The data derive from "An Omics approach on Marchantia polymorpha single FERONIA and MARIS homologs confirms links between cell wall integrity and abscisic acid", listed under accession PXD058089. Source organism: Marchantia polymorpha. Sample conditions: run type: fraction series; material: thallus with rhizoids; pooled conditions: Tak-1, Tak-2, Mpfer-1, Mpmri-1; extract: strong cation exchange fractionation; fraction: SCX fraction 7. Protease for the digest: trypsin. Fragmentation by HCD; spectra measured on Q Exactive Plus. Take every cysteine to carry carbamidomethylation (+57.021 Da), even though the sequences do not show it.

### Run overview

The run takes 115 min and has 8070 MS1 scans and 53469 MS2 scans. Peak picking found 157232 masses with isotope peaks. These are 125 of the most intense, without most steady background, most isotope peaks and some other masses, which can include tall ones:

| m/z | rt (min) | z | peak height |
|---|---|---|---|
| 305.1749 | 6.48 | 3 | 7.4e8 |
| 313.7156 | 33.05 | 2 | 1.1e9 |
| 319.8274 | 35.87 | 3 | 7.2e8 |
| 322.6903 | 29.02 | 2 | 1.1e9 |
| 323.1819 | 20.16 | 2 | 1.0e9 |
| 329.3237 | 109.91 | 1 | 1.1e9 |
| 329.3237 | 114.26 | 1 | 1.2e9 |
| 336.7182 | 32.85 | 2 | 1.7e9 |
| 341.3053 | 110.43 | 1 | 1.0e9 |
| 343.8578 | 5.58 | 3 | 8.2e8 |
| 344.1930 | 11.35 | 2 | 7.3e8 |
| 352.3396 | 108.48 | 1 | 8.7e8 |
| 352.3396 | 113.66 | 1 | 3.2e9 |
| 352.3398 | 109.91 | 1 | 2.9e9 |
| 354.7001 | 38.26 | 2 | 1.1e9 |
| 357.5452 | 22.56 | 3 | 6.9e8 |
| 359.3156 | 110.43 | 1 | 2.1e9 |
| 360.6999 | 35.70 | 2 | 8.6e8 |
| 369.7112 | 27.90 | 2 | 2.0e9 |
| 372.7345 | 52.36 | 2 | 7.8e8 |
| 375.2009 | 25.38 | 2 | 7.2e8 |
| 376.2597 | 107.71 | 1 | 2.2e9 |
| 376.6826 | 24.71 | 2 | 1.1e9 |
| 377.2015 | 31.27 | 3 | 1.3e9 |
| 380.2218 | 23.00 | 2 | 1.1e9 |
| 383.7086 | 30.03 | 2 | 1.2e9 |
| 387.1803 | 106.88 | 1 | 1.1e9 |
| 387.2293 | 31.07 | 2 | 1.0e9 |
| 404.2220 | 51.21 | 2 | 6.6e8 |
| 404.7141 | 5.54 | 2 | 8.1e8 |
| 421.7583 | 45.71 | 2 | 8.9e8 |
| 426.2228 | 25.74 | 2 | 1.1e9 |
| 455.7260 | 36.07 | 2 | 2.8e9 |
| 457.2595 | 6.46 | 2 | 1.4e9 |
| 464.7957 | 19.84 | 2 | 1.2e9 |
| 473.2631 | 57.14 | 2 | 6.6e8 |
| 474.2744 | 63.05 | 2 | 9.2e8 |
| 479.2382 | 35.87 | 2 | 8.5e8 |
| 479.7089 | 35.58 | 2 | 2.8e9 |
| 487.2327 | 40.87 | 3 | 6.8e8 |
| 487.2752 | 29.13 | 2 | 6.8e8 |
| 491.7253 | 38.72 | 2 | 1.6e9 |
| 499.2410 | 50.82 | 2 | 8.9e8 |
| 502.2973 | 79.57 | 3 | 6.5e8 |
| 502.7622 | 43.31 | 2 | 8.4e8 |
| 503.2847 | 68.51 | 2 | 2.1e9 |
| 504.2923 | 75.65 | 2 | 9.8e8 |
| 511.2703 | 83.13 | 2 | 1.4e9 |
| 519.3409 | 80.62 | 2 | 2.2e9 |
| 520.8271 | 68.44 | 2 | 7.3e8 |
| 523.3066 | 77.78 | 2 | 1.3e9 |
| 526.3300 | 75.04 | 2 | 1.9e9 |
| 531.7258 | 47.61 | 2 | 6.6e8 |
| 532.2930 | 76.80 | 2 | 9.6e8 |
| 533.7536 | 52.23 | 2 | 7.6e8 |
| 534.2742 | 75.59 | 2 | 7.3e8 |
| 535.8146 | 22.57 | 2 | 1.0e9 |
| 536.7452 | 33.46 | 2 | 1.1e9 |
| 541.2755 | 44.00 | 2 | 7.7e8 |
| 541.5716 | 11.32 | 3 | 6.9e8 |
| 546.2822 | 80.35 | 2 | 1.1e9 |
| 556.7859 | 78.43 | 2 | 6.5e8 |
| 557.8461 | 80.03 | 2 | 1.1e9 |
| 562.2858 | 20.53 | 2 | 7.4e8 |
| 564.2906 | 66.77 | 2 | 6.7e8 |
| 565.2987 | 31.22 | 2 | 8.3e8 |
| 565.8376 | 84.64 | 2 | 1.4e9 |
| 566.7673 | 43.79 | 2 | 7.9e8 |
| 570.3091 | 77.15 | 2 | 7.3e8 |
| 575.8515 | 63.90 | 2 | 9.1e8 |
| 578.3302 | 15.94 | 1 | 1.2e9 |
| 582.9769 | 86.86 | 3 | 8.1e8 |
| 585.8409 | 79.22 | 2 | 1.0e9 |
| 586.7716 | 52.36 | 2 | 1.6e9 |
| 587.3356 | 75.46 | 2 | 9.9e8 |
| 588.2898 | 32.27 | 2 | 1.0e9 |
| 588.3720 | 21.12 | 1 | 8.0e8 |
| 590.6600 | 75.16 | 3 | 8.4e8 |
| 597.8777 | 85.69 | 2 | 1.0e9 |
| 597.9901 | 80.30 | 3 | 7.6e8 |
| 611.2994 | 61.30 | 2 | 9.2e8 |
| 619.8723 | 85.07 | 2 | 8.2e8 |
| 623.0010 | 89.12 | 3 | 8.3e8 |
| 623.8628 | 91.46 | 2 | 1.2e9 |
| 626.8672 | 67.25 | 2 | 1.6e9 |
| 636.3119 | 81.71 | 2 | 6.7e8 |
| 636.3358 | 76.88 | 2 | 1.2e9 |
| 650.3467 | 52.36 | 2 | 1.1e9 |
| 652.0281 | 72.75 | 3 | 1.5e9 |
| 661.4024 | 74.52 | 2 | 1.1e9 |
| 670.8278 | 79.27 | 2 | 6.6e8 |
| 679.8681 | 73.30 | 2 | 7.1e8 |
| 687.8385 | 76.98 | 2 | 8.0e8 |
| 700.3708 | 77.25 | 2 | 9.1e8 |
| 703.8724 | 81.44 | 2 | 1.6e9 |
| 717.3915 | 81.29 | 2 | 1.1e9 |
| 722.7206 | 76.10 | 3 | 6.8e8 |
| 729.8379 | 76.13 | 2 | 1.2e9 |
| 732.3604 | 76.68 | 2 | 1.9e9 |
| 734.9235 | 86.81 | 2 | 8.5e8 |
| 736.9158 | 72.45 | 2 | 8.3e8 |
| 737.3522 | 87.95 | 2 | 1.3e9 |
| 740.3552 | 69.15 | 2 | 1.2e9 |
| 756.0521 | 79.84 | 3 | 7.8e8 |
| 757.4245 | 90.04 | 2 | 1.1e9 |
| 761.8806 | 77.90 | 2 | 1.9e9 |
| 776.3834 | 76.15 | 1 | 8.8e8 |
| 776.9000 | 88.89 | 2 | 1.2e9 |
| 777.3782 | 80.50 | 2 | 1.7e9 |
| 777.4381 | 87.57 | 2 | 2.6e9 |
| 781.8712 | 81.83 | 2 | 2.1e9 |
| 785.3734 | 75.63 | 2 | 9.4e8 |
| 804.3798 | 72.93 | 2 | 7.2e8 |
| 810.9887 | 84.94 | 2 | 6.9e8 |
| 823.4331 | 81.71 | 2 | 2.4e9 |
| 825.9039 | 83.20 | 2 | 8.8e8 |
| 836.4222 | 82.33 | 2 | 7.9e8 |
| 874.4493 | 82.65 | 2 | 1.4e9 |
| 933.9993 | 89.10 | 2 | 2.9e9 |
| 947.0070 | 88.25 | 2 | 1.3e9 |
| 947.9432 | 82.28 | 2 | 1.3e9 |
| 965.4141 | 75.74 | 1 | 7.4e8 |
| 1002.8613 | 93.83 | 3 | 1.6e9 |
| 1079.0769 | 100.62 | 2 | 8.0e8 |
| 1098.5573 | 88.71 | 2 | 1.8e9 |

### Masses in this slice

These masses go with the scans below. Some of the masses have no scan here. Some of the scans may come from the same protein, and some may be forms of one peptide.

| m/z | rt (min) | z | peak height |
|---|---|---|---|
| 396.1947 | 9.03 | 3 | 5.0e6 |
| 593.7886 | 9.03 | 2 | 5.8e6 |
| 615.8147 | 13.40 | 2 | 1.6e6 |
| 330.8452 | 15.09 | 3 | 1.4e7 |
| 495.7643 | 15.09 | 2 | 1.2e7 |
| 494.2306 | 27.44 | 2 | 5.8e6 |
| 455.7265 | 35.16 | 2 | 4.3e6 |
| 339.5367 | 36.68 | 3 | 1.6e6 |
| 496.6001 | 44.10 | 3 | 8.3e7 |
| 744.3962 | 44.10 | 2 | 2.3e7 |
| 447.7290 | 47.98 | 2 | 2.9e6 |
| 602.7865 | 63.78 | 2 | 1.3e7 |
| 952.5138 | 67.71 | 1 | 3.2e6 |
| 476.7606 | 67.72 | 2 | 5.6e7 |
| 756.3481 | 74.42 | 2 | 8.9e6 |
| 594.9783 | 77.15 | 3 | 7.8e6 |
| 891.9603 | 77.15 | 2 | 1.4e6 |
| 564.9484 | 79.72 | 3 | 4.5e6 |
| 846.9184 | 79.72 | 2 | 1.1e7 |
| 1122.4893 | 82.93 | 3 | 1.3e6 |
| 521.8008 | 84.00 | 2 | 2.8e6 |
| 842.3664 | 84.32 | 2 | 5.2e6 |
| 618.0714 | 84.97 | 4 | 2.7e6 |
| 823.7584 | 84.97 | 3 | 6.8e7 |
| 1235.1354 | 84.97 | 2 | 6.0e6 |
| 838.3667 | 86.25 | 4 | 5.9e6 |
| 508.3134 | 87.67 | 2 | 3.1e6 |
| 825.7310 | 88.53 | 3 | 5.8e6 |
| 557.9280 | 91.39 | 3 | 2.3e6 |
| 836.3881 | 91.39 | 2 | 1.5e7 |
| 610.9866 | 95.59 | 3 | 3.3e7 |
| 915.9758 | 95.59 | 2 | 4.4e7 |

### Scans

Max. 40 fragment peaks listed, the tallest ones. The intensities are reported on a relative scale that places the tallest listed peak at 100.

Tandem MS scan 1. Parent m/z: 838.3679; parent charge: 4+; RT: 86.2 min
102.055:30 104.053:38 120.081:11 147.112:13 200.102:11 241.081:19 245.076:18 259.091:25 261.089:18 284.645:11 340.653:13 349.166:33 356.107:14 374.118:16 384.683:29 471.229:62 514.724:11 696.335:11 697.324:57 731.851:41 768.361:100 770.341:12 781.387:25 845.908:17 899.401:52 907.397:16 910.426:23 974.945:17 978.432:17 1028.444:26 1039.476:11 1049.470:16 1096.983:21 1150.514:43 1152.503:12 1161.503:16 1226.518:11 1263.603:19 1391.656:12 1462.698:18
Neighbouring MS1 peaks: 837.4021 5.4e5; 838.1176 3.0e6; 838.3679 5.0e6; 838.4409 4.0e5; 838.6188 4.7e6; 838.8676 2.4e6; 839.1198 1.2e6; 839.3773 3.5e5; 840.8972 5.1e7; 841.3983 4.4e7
Likeliest peptide: RAENPEAMEEDEEEEVAQITAAHFEESMK with an M+1 precursor
Match confidence: almost certain
Other possibilities: none close
Fragment ions: 147.112: y1; 770.341: y6; 907.397: y7; 978.432: y8; 1049.470: y9; 1150.514: y10; 1263.603: y11; 1391.656: y12; 696.335: y12++; 1462.698: y13; 731.851: y13++; 781.387: y14++; 845.908: y15++; 910.426: y16++; 974.945: y17++; 1039.476: y18++; 1096.983: y19++; 1161.503: y20++; 471.229: b4; 284.645: b5++; 697.324: b6; 349.166: b6++; 768.361: b7; 384.683: b7++; 899.401: b8; 1028.444: b9; 514.724: b9++; 1152.503: y20-H2O++; 340.653: b6-NH3++; 200.102: internal-AQ; 241.081: internal-EE-H2O; 245.076: internal-ED; 259.091: internal-EE; 261.089: internal-ME; 356.107: internal-EED-H2O; 374.118: internal-EED; 102.055: imm E; 104.053: imm M; 120.081: imm F

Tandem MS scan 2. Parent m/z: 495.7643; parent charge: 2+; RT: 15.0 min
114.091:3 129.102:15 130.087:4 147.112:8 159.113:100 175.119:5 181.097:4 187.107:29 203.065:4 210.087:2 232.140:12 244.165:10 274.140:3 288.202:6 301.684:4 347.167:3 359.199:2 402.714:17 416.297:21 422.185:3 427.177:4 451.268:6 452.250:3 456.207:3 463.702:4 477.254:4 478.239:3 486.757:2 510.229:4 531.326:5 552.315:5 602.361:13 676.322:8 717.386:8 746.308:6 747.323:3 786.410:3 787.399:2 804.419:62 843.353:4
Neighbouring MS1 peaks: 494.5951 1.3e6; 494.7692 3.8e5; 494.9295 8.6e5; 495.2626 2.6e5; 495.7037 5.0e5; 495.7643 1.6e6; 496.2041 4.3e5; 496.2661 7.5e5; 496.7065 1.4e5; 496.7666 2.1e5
Likeliest peptide: SVSDADIRK
Match confidence: almost certain
Other possibilities: none close
Fragment ions: 147.112: y1; 416.297: y3; 531.326: y4; 602.361: y5; 301.684: y5++; 717.386: y6; 359.199: y6++; 804.419: y7; 402.714: y7++; 452.250: y8++; 187.107: b2; 274.140: b3; 129.102: y1-H2O; 130.087: y1-NH3; 786.410: y7-H2O; 787.399: y7-NH3; 159.113: a2; 486.757: p-H2O++; 203.065: internal-SD

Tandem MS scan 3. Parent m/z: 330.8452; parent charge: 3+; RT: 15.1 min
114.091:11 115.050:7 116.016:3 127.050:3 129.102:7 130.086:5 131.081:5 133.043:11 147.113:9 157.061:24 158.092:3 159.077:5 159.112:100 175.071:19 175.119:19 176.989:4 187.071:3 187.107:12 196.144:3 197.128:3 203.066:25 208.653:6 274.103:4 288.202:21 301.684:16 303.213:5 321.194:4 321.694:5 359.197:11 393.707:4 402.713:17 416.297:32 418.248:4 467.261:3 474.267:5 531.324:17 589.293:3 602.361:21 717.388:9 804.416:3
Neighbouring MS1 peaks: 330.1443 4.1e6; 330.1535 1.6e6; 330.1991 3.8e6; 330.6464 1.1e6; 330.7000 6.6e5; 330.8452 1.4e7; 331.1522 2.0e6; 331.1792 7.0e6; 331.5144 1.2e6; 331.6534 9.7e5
The same neutral mass as scan 2, in a different charge state and at about the same time. The peaks in common include that scan's y3, y4, y5, y5++, y6, y6++, y7 and y7++.
Likeliest peptide: SVSDADIRK
Match confidence: almost certain
Other possibilities: none close
Fragment ions: 147.113: y1; 303.213: y2; 416.297: y3; 208.653: y3++; 531.324: y4; 602.361: y5; 301.684: y5++; 717.388: y6; 359.197: y6++; 804.416: y7; 402.713: y7++; 187.107: b2; 129.102: y1-H2O; 130.086: y1-NH3; 393.707: y7-H2O++; 159.112: a2; 159.077: internal-DA-CO; 175.071: internal-SD-CO; 187.071: internal-DA; 203.066: internal-SD; 274.103: internal-SDA

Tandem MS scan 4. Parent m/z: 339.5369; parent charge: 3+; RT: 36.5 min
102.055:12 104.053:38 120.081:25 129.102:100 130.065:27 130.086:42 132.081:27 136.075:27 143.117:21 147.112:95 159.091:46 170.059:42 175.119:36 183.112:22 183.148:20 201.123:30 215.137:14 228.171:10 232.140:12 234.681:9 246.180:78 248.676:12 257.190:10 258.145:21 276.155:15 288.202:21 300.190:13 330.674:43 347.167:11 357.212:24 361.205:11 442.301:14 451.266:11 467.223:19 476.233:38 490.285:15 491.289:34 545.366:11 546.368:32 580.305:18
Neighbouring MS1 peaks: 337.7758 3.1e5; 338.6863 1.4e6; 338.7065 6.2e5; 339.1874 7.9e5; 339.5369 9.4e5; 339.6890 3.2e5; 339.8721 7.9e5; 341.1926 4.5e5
Likeliest peptide: LKVTVDDVK
Match confidence: almost certain
Other possibilities: none close
Fragment ions: 147.112: y1; 246.180: y2; 361.205: y3; 476.233: y4; 442.301: b4; 129.102: y1-H2O; 130.086: y1-NH3; 228.171: y2-H2O; 300.190: internal-VTV

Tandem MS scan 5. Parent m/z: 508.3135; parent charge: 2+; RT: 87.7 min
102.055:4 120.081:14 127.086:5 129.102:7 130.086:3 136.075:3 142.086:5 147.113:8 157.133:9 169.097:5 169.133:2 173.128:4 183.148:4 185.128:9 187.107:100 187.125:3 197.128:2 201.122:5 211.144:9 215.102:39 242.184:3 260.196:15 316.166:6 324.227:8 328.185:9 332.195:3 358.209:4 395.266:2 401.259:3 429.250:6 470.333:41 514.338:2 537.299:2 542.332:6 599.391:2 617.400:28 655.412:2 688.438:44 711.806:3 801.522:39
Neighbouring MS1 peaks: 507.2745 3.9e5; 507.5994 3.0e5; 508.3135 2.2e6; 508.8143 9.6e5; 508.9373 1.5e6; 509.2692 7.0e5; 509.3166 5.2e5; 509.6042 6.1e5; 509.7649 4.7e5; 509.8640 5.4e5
Likeliest peptide: DVIAFPILK
Match confidence: almost certain
Other possibilities: none close
Fragment ions: 147.113: y1; 260.196: y2; 470.333: y4; 617.400: y5; 688.438: y6; 801.522: y7; 215.102: b2; 328.185: b3; 129.102: y1-H2O; 130.086: y1-NH3; 242.184: y2-H2O; 187.107: a2; 157.133: internal-IA-CO; 183.148: internal-PI-CO; 185.128: internal-IA; 211.144: internal-PI; 316.166: internal-AFP; 324.227: internal-PIL; 332.195: internal-IAF; 358.209: internal-FPI; 429.250: internal-IAFP; 120.081: imm F

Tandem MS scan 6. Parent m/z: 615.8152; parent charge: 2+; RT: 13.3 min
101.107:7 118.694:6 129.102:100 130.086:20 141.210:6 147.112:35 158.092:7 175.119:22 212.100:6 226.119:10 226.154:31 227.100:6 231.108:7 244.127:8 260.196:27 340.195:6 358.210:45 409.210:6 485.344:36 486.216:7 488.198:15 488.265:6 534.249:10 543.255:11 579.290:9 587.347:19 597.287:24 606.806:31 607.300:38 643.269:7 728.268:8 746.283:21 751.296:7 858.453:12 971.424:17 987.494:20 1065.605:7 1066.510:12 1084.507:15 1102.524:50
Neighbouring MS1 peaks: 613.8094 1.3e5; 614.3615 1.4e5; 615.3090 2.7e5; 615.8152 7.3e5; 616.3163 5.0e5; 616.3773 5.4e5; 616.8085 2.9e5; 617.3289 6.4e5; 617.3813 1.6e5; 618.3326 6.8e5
Likeliest peptide: KDEDEEPKLK
Match confidence: almost certain
Other possibilities: none close
Fragment ions: 147.112: y1; 260.196: y2; 485.344: y4; 858.453: y7; 987.494: y8; 1102.524: y9; 244.127: b2; 488.198: b4; 746.283: b6; 971.424: b8; 486.216: b8++; 1084.507: b9; 129.102: y1-H2O; 130.086: y1-NH3; 543.255: y9-NH3++; 226.119: b2-H2O; 227.100: b2-NH3; 728.268: b6-H2O; 1066.510: b9-H2O; 534.249: b9-NH3++; 101.107: a1; 606.806: p-H2O++; 607.300: p-NH3++; 226.154: internal-PK

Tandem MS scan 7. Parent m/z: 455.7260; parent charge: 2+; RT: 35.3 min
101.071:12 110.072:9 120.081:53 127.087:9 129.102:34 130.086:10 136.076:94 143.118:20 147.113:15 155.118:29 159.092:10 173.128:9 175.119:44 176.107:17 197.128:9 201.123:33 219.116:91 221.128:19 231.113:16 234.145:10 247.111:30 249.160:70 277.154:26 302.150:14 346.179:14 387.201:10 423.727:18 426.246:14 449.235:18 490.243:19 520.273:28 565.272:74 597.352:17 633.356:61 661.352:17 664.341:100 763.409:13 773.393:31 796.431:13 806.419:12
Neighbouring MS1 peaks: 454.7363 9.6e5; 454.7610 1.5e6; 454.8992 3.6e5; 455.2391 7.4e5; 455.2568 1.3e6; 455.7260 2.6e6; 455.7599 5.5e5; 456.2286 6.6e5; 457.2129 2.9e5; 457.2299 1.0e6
Likeliest peptide: M[Oxidation]VVGGFER
Match confidence: almost certain
Other possibilities: none close
Fragment ions: 175.119: y1; 565.272: y5; 664.341: y6; 763.409: y7; 247.111: b2; 346.179: b3; 490.243: y4-H2O; 219.116: a2; 423.727: p-CH4SO++; 120.081: imm F

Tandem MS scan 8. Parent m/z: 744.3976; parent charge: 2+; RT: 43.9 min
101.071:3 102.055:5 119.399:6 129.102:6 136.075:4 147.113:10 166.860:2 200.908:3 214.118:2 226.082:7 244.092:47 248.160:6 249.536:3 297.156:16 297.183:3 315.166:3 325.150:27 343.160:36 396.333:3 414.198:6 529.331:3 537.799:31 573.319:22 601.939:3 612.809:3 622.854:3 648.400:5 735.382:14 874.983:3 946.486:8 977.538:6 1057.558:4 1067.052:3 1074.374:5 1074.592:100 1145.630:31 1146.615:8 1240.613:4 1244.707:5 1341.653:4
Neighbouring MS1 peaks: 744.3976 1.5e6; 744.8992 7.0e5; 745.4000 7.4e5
Likeliest peptide: ENVAPYERPALTK
Match confidence: almost certain
Other possibilities: none close
Fragment ions: 147.113: y1; 248.160: y2; 529.331: y5; 977.538: y8; 1074.592: y9; 537.799: y9++; 1145.630: y10; 573.319: y10++; 1244.707: y11; 622.854: y11++; 244.092: b2; 343.160: b3; 414.198: b4; 129.102: y1-H2O; 1057.558: y9-NH3; 226.082: b2-H2O; 325.150: b3-H2O; 102.055: a1; 315.166: a3; 735.382: p-H2O++; 214.118: internal-NV; 136.075: imm Y

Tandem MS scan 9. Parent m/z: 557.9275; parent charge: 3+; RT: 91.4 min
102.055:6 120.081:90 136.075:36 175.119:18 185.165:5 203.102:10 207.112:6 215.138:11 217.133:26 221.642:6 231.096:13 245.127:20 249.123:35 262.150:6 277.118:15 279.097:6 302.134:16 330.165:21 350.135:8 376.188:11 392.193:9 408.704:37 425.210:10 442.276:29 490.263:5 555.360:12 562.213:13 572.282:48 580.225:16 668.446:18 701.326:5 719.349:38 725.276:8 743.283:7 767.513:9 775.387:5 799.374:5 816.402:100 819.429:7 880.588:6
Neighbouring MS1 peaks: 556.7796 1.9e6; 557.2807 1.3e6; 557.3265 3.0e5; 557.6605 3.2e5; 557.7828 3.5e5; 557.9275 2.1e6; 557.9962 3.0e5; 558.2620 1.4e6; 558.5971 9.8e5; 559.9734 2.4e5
Likeliest peptide: TEAYDYLPFFYSR
Match confidence: almost certain
Other possibilities: none close
Fragment ions: 175.119: y1; 262.150: y2; 425.210: y3; 572.282: y4; 719.349: y5; 816.402: y6; 408.704: y6++; 231.096: b2; 302.134: b3; 580.225: b5; 743.283: b6; 799.374: y6-NH3; 562.213: b5-H2O; 725.276: b6-H2O; 203.102: a2; 217.133: internal-PF-CO; 245.127: internal-PF; 279.097: internal-YD; 350.135: internal-AYD; 392.193: internal-PFF; 102.055: imm E; 120.081: imm F; 136.075: imm Y

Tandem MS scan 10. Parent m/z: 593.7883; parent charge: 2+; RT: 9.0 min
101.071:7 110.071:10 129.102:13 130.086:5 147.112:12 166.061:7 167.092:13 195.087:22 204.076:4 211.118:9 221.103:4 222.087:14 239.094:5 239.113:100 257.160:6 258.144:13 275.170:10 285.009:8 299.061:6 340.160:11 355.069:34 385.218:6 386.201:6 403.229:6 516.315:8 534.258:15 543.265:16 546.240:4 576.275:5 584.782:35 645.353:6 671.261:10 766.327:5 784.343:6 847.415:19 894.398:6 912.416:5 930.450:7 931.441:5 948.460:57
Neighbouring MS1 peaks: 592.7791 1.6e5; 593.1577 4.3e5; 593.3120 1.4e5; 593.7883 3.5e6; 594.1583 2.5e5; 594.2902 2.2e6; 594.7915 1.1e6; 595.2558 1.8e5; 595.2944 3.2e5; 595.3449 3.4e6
Likeliest peptide: THTSDELQQK
Match confidence: almost certain
Other possibilities: none close
Fragment ions: 147.112: y1; 275.170: y2; 403.229: y3; 516.315: y4; 645.353: y5; 847.415: y7; 948.460: y8; 543.265: y9++; 239.113: b2; 340.160: b3; 671.261: b6; 784.343: b7; 129.102: y1-H2O; 130.086: y1-NH3; 257.160: y2-H2O; 258.144: y2-NH3; 385.218: y3-H2O; 386.201: y3-NH3; 930.450: y8-H2O; 931.441: y8-NH3; 534.258: y9-H2O++; 221.103: b2-H2O; 766.327: b7-H2O; 894.398: b8-H2O; 211.118: a2; 584.782: p-H2O++; 101.071: imm Q; 110.071: imm H

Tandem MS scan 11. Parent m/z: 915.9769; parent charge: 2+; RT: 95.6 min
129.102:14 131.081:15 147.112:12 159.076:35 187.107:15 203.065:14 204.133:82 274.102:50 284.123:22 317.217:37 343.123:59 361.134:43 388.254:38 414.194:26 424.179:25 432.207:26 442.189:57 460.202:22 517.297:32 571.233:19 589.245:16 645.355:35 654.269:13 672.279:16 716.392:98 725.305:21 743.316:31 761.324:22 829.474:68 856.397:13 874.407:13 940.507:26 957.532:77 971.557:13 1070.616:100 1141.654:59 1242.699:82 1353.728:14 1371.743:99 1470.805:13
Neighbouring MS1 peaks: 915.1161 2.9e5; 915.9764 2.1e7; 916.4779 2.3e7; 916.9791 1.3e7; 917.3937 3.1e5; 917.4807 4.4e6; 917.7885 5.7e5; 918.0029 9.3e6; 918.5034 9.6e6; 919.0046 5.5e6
Likeliest peptide: SADSVETALQIAQEALGK
Match confidence: almost certain
Other possibilities: none close
Fragment ions: 147.112: y1; 204.133: y2; 317.217: y3; 388.254: y4; 517.297: y5; 645.355: y6; 716.392: y7; 829.474: y8; 957.532: y9; 1070.616: y10; 1141.654: y11; 1242.699: y12; 1371.743: y13; 1470.805: y14; 159.076: b2; 274.102: b3; 361.134: b4; 460.202: b5; 589.245: b6; 761.324: b8; 874.407: b9; 129.102: y1-H2O; 187.107: y2-NH3; 940.507: y9-NH3; 1353.728: y13-H2O; 343.123: b4-H2O; 442.189: b5-H2O; 571.233: b6-H2O; 672.279: b7-H2O; 743.316: b8-H2O; 856.397: b9-H2O; 131.081: a2; 432.207: a5; 203.065: internal-DS

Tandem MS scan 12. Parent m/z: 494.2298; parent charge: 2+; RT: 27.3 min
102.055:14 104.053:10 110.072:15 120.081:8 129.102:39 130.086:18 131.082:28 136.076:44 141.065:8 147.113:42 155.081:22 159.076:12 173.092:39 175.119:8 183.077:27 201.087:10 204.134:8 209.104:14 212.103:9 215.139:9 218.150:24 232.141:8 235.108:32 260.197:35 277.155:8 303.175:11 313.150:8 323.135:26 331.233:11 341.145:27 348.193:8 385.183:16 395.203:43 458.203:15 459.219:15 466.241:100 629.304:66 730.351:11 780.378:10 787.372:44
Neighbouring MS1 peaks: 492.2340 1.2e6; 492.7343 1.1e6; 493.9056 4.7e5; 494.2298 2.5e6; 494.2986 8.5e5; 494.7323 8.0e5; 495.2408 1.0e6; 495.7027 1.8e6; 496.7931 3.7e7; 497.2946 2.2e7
Likeliest peptide: EAGTYAGRY
Match confidence: almost certain
Other possibilities: none close
Fragment ions: 395.203: y3; 466.241: y4; 629.304: y5; 730.351: y6; 787.372: y7; 201.087: b2; 385.183: y7-H2O++; 183.077: b2-H2O; 341.145: b4-H2O; 102.055: a1; 173.092: a2; 131.082: internal-GT-CO; 141.065: internal-GT-H2O; 159.076: internal-GT; 235.108: internal-YA; 136.076: imm Y

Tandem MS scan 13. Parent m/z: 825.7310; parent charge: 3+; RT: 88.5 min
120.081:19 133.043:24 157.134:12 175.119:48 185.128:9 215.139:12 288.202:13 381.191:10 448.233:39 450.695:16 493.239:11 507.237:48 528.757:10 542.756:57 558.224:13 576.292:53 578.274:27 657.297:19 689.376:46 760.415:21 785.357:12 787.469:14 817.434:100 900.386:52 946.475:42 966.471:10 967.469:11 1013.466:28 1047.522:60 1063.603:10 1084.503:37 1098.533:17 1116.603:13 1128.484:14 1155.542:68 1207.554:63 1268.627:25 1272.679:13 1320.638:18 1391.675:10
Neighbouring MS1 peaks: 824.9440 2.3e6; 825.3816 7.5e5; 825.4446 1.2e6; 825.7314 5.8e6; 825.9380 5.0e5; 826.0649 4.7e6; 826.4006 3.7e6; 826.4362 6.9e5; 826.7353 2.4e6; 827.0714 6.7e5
Likeliest peptide: DTHGFVGADLAALCTEGALQCIR
Match confidence: almost certain
Other possibilities: none close
Fragment ions: 175.119: y1; 288.202: y2; 448.233: y3; 576.292: y4; 689.376: y5; 760.415: y6; 817.434: y7; 946.475: y8; 1047.522: y9; 1207.554: y10; 1320.638: y11; 1391.675: y12; 558.224: b5; 657.297: b6; 785.357: b8; 900.386: b9; 450.695: b9++; 1013.466: b10; 507.237: b10++; 1084.503: b11; 542.756: b11++; 1155.542: b12; 578.274: b12++; 1268.627: b13; 157.134: internal-LA-CO; 185.128: internal-LA; 120.081: imm F; 133.043: imm C(cam)

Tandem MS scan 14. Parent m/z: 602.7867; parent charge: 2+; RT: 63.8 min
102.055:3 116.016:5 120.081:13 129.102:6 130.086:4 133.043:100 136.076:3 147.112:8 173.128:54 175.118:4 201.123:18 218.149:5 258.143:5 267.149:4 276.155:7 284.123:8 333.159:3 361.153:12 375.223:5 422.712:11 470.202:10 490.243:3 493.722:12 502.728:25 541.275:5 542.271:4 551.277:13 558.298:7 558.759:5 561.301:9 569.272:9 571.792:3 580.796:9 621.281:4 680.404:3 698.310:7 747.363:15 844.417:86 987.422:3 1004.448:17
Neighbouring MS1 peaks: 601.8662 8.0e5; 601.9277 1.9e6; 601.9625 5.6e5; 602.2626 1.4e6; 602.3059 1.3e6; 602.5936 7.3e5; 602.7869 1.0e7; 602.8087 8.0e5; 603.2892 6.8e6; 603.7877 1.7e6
Likeliest peptide: SLCPGEWVEK
Match confidence: almost certain
Other possibilities: none close
Fragment ions: 147.112: y1; 276.155: y2; 375.223: y3; 561.301: y4; 747.363: y6; 844.417: y7; 422.712: y7++; 1004.448: y8; 502.728: y8++; 201.123: b2; 361.153: b3; 129.102: y1-H2O; 130.086: y1-NH3; 258.143: y2-H2O; 987.422: y8-NH3; 493.722: y8-H2O++; 173.128: a2; 333.159: a3; 284.123: internal-PGE; 470.202: internal-PGEW; 569.272: internal-PGEWV; 698.310: internal-PGEWVE; 102.055: imm E; 133.043: imm C(cam)

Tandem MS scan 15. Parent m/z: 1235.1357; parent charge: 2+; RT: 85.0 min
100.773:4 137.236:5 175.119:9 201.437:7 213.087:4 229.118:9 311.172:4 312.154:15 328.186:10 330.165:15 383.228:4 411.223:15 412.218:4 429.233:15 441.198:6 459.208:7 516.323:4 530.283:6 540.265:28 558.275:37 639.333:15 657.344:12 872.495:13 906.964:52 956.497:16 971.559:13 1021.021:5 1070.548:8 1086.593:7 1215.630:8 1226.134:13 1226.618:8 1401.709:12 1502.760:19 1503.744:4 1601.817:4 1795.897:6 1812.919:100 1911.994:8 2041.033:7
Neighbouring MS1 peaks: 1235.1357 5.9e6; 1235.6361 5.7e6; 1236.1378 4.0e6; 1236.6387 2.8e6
Likeliest peptide: ETVVEVPNVTWEDVGGLENVKR
Match confidence: almost certain
Other possibilities: none close
Fragment ions: 175.119: y1; 516.323: y4; 872.495: y8; 971.559: y9; 1086.593: y10; 1215.630: y11; 1401.709: y12; 1502.760: y13; 1601.817: y14; 1812.919: y16; 906.964: y16++; 1911.994: y17; 956.497: y17++; 2041.033: y18; 1021.021: y18++; 1070.548: y19++; 330.165: b3; 429.233: b4; 558.275: b5; 657.344: b6; 1795.897: y16-NH3; 213.087: b2-H2O; 312.154: b3-H2O; 411.223: b4-H2O; 540.265: b5-H2O; 639.333: b6-H2O; 530.283: a5; 1226.134: p-H2O++; 1226.618: p-NH3++; 229.118: internal-VE; 311.172: internal-VPN; 328.186: internal-VVE; 412.218: internal-PNVT

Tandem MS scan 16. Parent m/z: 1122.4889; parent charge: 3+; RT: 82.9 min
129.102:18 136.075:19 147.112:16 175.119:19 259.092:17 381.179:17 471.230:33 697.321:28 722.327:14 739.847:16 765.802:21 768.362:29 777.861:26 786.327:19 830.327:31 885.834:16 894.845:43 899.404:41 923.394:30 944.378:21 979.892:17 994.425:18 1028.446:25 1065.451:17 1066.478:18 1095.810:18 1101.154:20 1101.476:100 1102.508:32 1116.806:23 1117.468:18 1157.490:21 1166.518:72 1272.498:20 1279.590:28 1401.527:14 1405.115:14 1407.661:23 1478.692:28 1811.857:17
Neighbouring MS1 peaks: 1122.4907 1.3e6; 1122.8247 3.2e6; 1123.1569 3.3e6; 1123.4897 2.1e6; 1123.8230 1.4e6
Likeliest peptide: RAENPEAMEEDEEEEVAQITAAHFEESM[Oxidation]K
Match confidence: almost certain
Other possibilities: none close
Fragment ions: 147.112: y1; 381.179: y3; 786.327: y6; 923.394: y7; 994.425: y8; 1065.451: y9; 1166.518: y10; 1279.590: y11; 1407.661: y12; 1478.692: y13; 739.847: y13++; 471.230: b4; 697.321: b6; 768.362: b7; 899.404: b8; 1028.446: b9; 1157.490: b10; 1272.498: b11; 765.802: b13++; 830.327: b14++; 894.845: b15++; 944.378: b16++; 979.892: b17++; 129.102: y1-H2O; 1102.508: y10-CH4SO; 885.834: b15-H2O++; 1101.154: p-CH4SO+++; 1116.806: p-NH3+++; 259.092: internal-EE

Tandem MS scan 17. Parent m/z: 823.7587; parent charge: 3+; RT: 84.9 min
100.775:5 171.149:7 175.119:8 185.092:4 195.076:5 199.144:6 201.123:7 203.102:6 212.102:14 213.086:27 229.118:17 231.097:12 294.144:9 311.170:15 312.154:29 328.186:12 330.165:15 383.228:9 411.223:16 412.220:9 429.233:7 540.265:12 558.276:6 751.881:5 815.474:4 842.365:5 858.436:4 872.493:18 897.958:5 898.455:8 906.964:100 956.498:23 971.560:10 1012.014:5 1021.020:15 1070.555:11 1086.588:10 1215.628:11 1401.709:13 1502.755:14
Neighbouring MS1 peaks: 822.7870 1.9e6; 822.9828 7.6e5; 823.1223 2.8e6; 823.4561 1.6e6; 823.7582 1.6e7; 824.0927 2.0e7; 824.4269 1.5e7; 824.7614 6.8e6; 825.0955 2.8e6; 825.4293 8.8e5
The same neutral mass as scan 15, in a different charge state and at about the same time. Recurring here: that scan's y10, y11, y12, y13, y16++, y17++, y18++ and y19++.
Likeliest peptide: ETVVEVPNVTWEDVGGLENVKR
Match confidence: almost certain
Other possibilities: none close
Fragment ions: 175.119: y1; 815.474: y7; 872.493: y8; 971.560: y9; 1086.588: y10; 1215.628: y11; 1401.709: y12; 1502.755: y13; 751.881: y13++; 858.436: y15++; 906.964: y16++; 956.498: y17++; 1021.020: y18++; 1070.555: y19++; 231.097: b2; 330.165: b3; 429.233: b4; 558.276: b5; 897.958: y16-H2O++; 898.455: y16-NH3++; 1012.014: y18-H2O++; 213.086: b2-H2O; 312.154: b3-H2O; 411.223: b4-H2O; 540.265: b5-H2O; 203.102: a2; 171.149: internal-VV-CO; 199.144: internal-VV; 201.123: internal-TV; 212.102: internal-PN; 229.118: internal-VE; 311.170: internal-VPN; 328.186: internal-VVE; 412.220: internal-PNVT

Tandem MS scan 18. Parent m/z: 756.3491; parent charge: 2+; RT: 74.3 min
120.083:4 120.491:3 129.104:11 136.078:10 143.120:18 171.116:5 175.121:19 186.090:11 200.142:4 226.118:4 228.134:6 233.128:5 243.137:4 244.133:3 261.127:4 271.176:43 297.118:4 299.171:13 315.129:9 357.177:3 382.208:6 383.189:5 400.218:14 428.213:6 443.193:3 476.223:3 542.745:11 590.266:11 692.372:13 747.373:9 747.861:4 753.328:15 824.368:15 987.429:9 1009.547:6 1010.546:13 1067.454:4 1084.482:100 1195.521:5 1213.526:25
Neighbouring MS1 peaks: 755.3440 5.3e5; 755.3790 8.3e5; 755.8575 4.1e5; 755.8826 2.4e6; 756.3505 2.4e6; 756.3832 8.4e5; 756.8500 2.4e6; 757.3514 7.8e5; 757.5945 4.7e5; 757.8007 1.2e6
Likeliest peptide: AGGIEPYAYNWDR
Match confidence: almost certain
Other possibilities: none close
Fragment ions: 175.121: y1; 476.223: y3; 590.266: y4; 753.328: y5; 824.368: y6; 987.429: y7; 1084.482: y8; 542.745: y8++; 1213.526: y9; 299.171: b4; 428.213: b5; 1067.454: y8-NH3; 1195.521: y9-H2O; 271.176: a4; 400.218: a5; 228.134: internal-GGI; 357.177: internal-GGIE; 136.078: imm Y

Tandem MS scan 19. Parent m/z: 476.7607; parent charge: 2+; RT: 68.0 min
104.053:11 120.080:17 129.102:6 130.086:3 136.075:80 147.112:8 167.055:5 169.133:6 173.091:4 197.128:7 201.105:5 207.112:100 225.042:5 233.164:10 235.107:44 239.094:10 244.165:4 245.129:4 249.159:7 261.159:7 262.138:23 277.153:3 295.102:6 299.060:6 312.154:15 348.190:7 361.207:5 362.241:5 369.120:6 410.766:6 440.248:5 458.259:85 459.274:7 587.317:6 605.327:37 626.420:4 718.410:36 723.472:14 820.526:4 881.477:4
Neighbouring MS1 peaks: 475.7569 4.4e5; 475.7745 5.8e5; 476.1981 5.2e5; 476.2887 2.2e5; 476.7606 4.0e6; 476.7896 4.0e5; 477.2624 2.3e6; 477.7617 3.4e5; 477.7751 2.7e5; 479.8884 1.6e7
Likeliest peptide: AYLFPVDK
Match confidence: almost certain
Other possibilities: none close
Fragment ions: 147.112: y1; 262.138: y2; 361.207: y3; 458.259: y4; 605.327: y5; 718.410: y6; 881.477: y7; 235.107: b2; 348.190: b3; 129.102: y1-H2O; 130.086: y1-NH3; 440.248: y4-H2O; 587.317: y5-H2O; 207.112: a2; 169.133: internal-PV-CO; 197.128: internal-PV; 233.164: internal-LF-CO; 245.129: internal-FP; 249.159: internal-YL-CO; 261.159: internal-LF; 277.153: internal-YL; 312.154: internal-PVD; 120.080: imm F; 136.075: imm Y

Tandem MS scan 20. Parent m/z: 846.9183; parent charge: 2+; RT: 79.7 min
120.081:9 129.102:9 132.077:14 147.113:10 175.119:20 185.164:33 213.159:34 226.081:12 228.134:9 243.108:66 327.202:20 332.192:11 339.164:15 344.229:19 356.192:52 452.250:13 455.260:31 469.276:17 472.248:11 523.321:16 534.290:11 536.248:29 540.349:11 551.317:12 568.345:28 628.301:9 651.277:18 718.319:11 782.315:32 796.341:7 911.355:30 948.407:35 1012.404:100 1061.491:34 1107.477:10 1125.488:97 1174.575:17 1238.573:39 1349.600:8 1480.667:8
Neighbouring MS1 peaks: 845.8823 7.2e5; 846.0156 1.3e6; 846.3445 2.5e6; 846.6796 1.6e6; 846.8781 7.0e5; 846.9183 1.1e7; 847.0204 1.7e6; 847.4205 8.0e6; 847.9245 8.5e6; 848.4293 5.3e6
Likeliest peptide: VLNQLLTEMDGM[Oxidation]NAK
Match confidence: almost certain
Other possibilities: none close
Fragment ions: 147.113: y1; 332.192: y3; 536.248: y5; 651.277: y6; 782.315: y7; 911.355: y8; 1012.404: y9; 1125.488: y10; 1238.573: y11; 1480.667: y13; 213.159: b2; 327.202: b3; 455.260: b4; 568.345: b5; 129.102: y1-H2O; 472.248: y5-CH4SO; 718.319: y7-CH4SO; 948.407: y9-CH4SO; 1061.491: y10-CH4SO; 1107.477: y10-H2O; 1174.575: y11-CH4SO; 1349.600: y12-NH3; 551.317: b5-NH3; 185.164: a2; 540.349: a5; 228.134: internal-LN; 243.108: internal-NQ; 356.192: internal-LNQ; 469.276: internal-LNQL

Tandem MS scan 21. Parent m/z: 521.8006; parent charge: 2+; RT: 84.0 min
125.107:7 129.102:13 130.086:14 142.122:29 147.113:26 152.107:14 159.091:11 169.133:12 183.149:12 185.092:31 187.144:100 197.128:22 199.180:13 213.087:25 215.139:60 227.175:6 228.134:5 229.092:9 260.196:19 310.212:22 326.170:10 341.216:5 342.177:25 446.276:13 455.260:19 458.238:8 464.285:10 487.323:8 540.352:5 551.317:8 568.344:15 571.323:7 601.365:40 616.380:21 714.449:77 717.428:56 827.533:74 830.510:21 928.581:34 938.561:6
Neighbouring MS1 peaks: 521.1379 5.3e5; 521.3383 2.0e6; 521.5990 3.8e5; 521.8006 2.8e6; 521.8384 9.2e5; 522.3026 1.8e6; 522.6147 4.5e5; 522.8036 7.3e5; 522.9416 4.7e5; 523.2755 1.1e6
Likeliest peptide: DPITGIWLK
Match confidence: almost certain
Other possibilities: none close
Fragment ions: 147.113: y1; 260.196: y2; 446.276: y3; 616.380: y5; 717.428: y6; 830.510: y7; 464.285: y8++; 213.087: b2; 326.170: b3; 129.102: y1-H2O; 130.086: y1-NH3; 185.092: a2; 458.238: internal-TGIW; 159.091: imm W
Probable second peptide in the scan: LTILNNLLK, charge 2, m/z 521.34; its peaks: 215.139: b2; 487.323: y4; 601.365: y5; 714.449: y6; 827.533: y7; 928.581: y8

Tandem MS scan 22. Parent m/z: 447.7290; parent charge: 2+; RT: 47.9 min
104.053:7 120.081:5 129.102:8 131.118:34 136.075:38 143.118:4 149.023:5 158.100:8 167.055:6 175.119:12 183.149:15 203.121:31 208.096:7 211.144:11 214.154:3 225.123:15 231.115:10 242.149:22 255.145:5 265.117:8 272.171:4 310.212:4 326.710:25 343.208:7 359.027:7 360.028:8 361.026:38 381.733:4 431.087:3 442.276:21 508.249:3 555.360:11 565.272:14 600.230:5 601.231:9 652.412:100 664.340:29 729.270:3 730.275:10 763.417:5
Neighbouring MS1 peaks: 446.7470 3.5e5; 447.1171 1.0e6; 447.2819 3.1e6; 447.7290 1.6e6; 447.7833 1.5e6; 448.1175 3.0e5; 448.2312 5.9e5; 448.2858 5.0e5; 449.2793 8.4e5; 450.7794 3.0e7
Against scan 7, this peptide measures about 15.99 Da lighter. The peaks in common include scan 7's y1, y5 and y6. Shifted by that mass: scan 7's b2 to 231.115.
Likeliest peptide: MVVGGFER
Match confidence: almost certain
Other possibilities: none close
Fragment ions: 175.119: y1; 508.249: y4; 565.272: y5; 664.340: y6; 231.115: b2; 203.121: a2; 104.053: imm M; 120.081: imm F

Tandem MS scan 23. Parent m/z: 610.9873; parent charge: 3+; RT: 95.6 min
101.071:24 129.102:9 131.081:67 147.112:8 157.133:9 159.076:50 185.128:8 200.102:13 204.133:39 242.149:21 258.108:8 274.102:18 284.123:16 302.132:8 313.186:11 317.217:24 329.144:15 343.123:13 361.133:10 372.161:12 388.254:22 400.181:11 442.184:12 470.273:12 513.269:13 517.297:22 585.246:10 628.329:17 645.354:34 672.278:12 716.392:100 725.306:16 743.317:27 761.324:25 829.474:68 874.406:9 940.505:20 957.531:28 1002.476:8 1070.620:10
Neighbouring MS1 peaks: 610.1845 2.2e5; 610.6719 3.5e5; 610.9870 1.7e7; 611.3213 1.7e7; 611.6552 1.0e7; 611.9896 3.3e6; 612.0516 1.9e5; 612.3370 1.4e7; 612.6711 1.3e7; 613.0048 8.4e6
Same neutral mass as scan 11, in a different charge state and at about the same time. The peaks in common include scan 11's y3, y4, y5, y6, y7, y8, y9 and y10.
Likeliest peptide: SADSVETALQIAQEALGK
Match confidence: almost certain
Other possibilities: none close
Fragment ions: 147.112: y1; 204.133: y2; 317.217: y3; 388.254: y4; 517.297: y5; 645.354: y6; 716.392: y7; 829.474: y8; 957.531: y9; 1070.620: y10; 159.076: b2; 274.102: b3; 361.133: b4; 761.324: b8; 874.406: b9; 1002.476: b10; 129.102: y1-H2O; 628.329: y6-NH3; 940.505: y9-NH3; 343.123: b4-H2O; 672.278: b7-H2O; 743.317: b8-H2O; 131.081: a2; 157.133: internal-AL-CO; 185.128: internal-AL; 200.102: internal-AQ; 242.149: internal-LQ; 258.108: internal-QE; 284.123: internal-DSV-H2O; 302.132: internal-DSV; 313.186: internal-ALQ; 329.144: internal-AQE; 400.181: internal-AQEA; 101.071: imm Q

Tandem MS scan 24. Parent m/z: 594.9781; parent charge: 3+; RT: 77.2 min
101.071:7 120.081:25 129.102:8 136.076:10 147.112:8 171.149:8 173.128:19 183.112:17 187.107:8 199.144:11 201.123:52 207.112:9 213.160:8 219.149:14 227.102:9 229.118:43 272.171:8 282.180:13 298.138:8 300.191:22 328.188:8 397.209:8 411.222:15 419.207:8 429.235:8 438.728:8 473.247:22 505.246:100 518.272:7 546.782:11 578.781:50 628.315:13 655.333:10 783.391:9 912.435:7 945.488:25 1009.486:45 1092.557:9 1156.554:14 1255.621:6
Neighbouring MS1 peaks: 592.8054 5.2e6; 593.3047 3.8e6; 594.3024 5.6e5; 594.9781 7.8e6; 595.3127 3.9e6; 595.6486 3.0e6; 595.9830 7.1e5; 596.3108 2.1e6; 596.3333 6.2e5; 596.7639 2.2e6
Likeliest peptide: LDVTVVFPEQHVM[Oxidation]PR
Match confidence: almost certain
Other possibilities: none close
Fragment ions: 272.171: y2; 419.207: y3; 518.272: y4; 655.333: y5; 783.391: y6; 912.435: y7; 1009.486: y8; 505.246: y8++; 1156.554: y9; 578.781: y9++; 1255.621: y10; 628.315: y10++; 229.118: b2; 328.188: b3; 429.235: b4; 945.488: y8-CH4SO; 473.247: y8-CH4SO++; 1092.557: y9-CH4SO; 546.782: y9-CH4SO++; 411.222: b4-H2O; 201.123: a2; 300.191: a3; 171.149: internal-VV-CO; 199.144: internal-VV; 227.102: internal-PE; 101.071: imm Q; 120.081: imm F

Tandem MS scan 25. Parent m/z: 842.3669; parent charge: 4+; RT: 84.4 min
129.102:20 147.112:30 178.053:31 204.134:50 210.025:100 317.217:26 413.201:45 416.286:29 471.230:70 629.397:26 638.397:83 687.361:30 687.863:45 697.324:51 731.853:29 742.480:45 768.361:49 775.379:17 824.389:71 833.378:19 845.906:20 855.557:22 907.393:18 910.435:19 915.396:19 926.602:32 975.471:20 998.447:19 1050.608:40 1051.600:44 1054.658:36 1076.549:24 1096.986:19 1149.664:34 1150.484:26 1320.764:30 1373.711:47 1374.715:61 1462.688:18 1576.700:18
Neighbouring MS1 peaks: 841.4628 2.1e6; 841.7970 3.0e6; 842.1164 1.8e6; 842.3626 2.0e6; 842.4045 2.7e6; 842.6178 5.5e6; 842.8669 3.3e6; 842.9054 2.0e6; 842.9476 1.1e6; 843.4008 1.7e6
Likeliest peptide: RAENPEAM[Oxidation]EEDEEEEVAQITAAHFEESMK with an M+1 precursor
Match confidence: highly likely
Other possibilities: none close
Fragment ions: 147.112: y1; 907.393: y7; 1462.688: y13; 731.853: y13++; 845.906: y15++; 910.435: y16++; 1096.986: y19++; 471.230: b4; 697.324: b6; 768.361: b7; 915.396: b8; 129.102: y1-H2O; 1150.484: b20-NH3++

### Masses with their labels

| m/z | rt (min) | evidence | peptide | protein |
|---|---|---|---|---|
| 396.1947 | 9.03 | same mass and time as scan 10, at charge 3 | THTSDELQQK | Lysine--tRNA ligase (A0A176WLD0) |
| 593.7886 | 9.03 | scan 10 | THTSDELQQK | Lysine--tRNA ligase (A0A176WLD0) |
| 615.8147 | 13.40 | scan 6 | KDEDEEPKLK | Uncharacterized protein (A0A176VRU7) |
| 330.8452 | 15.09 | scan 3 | SVSDADIRK | Uncharacterized protein (A0A176WJS4) |
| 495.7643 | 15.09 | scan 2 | SVSDADIRK | Uncharacterized protein (A0A176WJS4) |
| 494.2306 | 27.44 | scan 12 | EAGTYAGRY | Uncharacterized protein (A0A176VRU7) |
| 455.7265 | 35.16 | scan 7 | M[Oxidation]VVGGFER | Lysine--tRNA ligase (A0A176WLD0) |
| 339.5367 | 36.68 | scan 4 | LKVTVDDVK | Uncharacterized protein (A0A176VRU7) |
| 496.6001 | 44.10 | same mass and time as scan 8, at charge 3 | ENVAPYERPALTK | monodehydroascorbate reductase (NADH) (A0AAF6BWS7) |
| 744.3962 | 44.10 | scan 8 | ENVAPYERPALTK | monodehydroascorbate reductase (NADH) (A0AAF6BWS7) |
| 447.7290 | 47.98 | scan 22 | MVVGGFER | Lysine--tRNA ligase (A0A176WLD0) |
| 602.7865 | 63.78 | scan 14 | SLCPGEWVEK | Uncharacterized protein (A0A176VRU7) |
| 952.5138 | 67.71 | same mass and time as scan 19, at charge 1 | AYLFPVDK | monodehydroascorbate reductase (NADH) (A0AAF6BWS7) |
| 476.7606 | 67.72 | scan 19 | AYLFPVDK | monodehydroascorbate reductase (NADH) (A0AAF6BWS7) |
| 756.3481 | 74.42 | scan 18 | AGGIEPYAYNWDR | Lysine--tRNA ligase (A0A176WLD0) |
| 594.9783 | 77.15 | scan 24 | LDVTVVFPEQHVM[Oxidation]PR | monodehydroascorbate reductase (NADH) (A0AAF6BWS7) |
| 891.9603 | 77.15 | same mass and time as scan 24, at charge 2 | LDVTVVFPEQHVM[Oxidation]PR | monodehydroascorbate reductase (NADH) (A0AAF6BWS7) |
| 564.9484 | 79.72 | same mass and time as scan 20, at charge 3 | VLNQLLTEMDGM[Oxidation]NAK | Uncharacterized protein (A0A176WJS4) |
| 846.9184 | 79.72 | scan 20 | VLNQLLTEMDGM[Oxidation]NAK | Uncharacterized protein (A0A176WJS4) |
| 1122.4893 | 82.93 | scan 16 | RAENPEAMEEDEEEEVAQITAAHFEESM[Oxidation]K | Uncharacterized protein (A0A176WJS4) |
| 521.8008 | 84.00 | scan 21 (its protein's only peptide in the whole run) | DPITGIWLK | Glycosyltransferase (A0A176WAP4) (rests on one peptide) |
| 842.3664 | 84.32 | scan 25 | RAENPEAM[Oxidation]EEDEEEEVAQITAAHFEESMK with an M+1 precursor | Uncharacterized protein (A0A176WJS4) |
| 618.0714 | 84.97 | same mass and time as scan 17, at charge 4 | ETVVEVPNVTWEDVGGLENVKR | Uncharacterized protein (A0A176WJS4) |
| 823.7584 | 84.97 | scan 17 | ETVVEVPNVTWEDVGGLENVKR | Uncharacterized protein (A0A176WJS4) |
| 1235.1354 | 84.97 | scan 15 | ETVVEVPNVTWEDVGGLENVKR | Uncharacterized protein (A0A176WJS4) |
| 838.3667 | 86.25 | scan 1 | RAENPEAMEEDEEEEVAQITAAHFEESMK with an M+1 precursor | Uncharacterized protein (A0A176WJS4) |
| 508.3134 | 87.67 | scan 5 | DVIAFPILK | Lysine--tRNA ligase (A0A176WLD0) |
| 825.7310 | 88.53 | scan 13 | DTHGFVGADLAALCTEGALQCIR | Uncharacterized protein (A0A176WJS4) |
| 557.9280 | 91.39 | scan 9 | TEAYDYLPFFYSR | monodehydroascorbate reductase (NADH) (A0AAF6BWS7) |
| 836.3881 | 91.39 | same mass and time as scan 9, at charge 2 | TEAYDYLPFFYSR | monodehydroascorbate reductase (NADH) (A0AAF6BWS7) |
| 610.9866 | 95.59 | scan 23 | SADSVETALQIAQEALGK | monodehydroascorbate reductase (NADH) (A0AAF6BWS7) |
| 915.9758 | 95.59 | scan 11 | SADSVETALQIAQEALGK | monodehydroascorbate reductase (NADH) (A0AAF6BWS7) |

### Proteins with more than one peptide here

- Scans 1, 2, 3, 13, 15, 16, 17, 20 and 25: 5 peptides of Uncharacterized protein (AXG93_1200s1510, A0A176WJS4). These scans cover residues 414-436, 478-499, 612-626, 725-753 and 758-766 of its 817 residues.
- Scans 4, 6, 12 and 14: 4 peptides of Uncharacterized protein (AXG93_4316s1260, A0A176VRU7). These scans cover residues 119-135, 182-191 and 197-205 of its 205 residues.
- Scans 5, 7, 10, 18 and 22: 4 peptides of Lysine--tRNA ligase (AXG93_2852s1540, A0A176WLD0). These scans cover residues 121-143, 339-346 and 612-620 of its 622 residues.
- Scans 8, 9, 11, 19, 23 and 24: 5 peptides of monodehydroascorbate reductase (NADH) (Mp_7g06510, A0AAF6BWS7). These scans cover residues 88-108, 233-247, 381-393 and 469-486 of its 492 residues.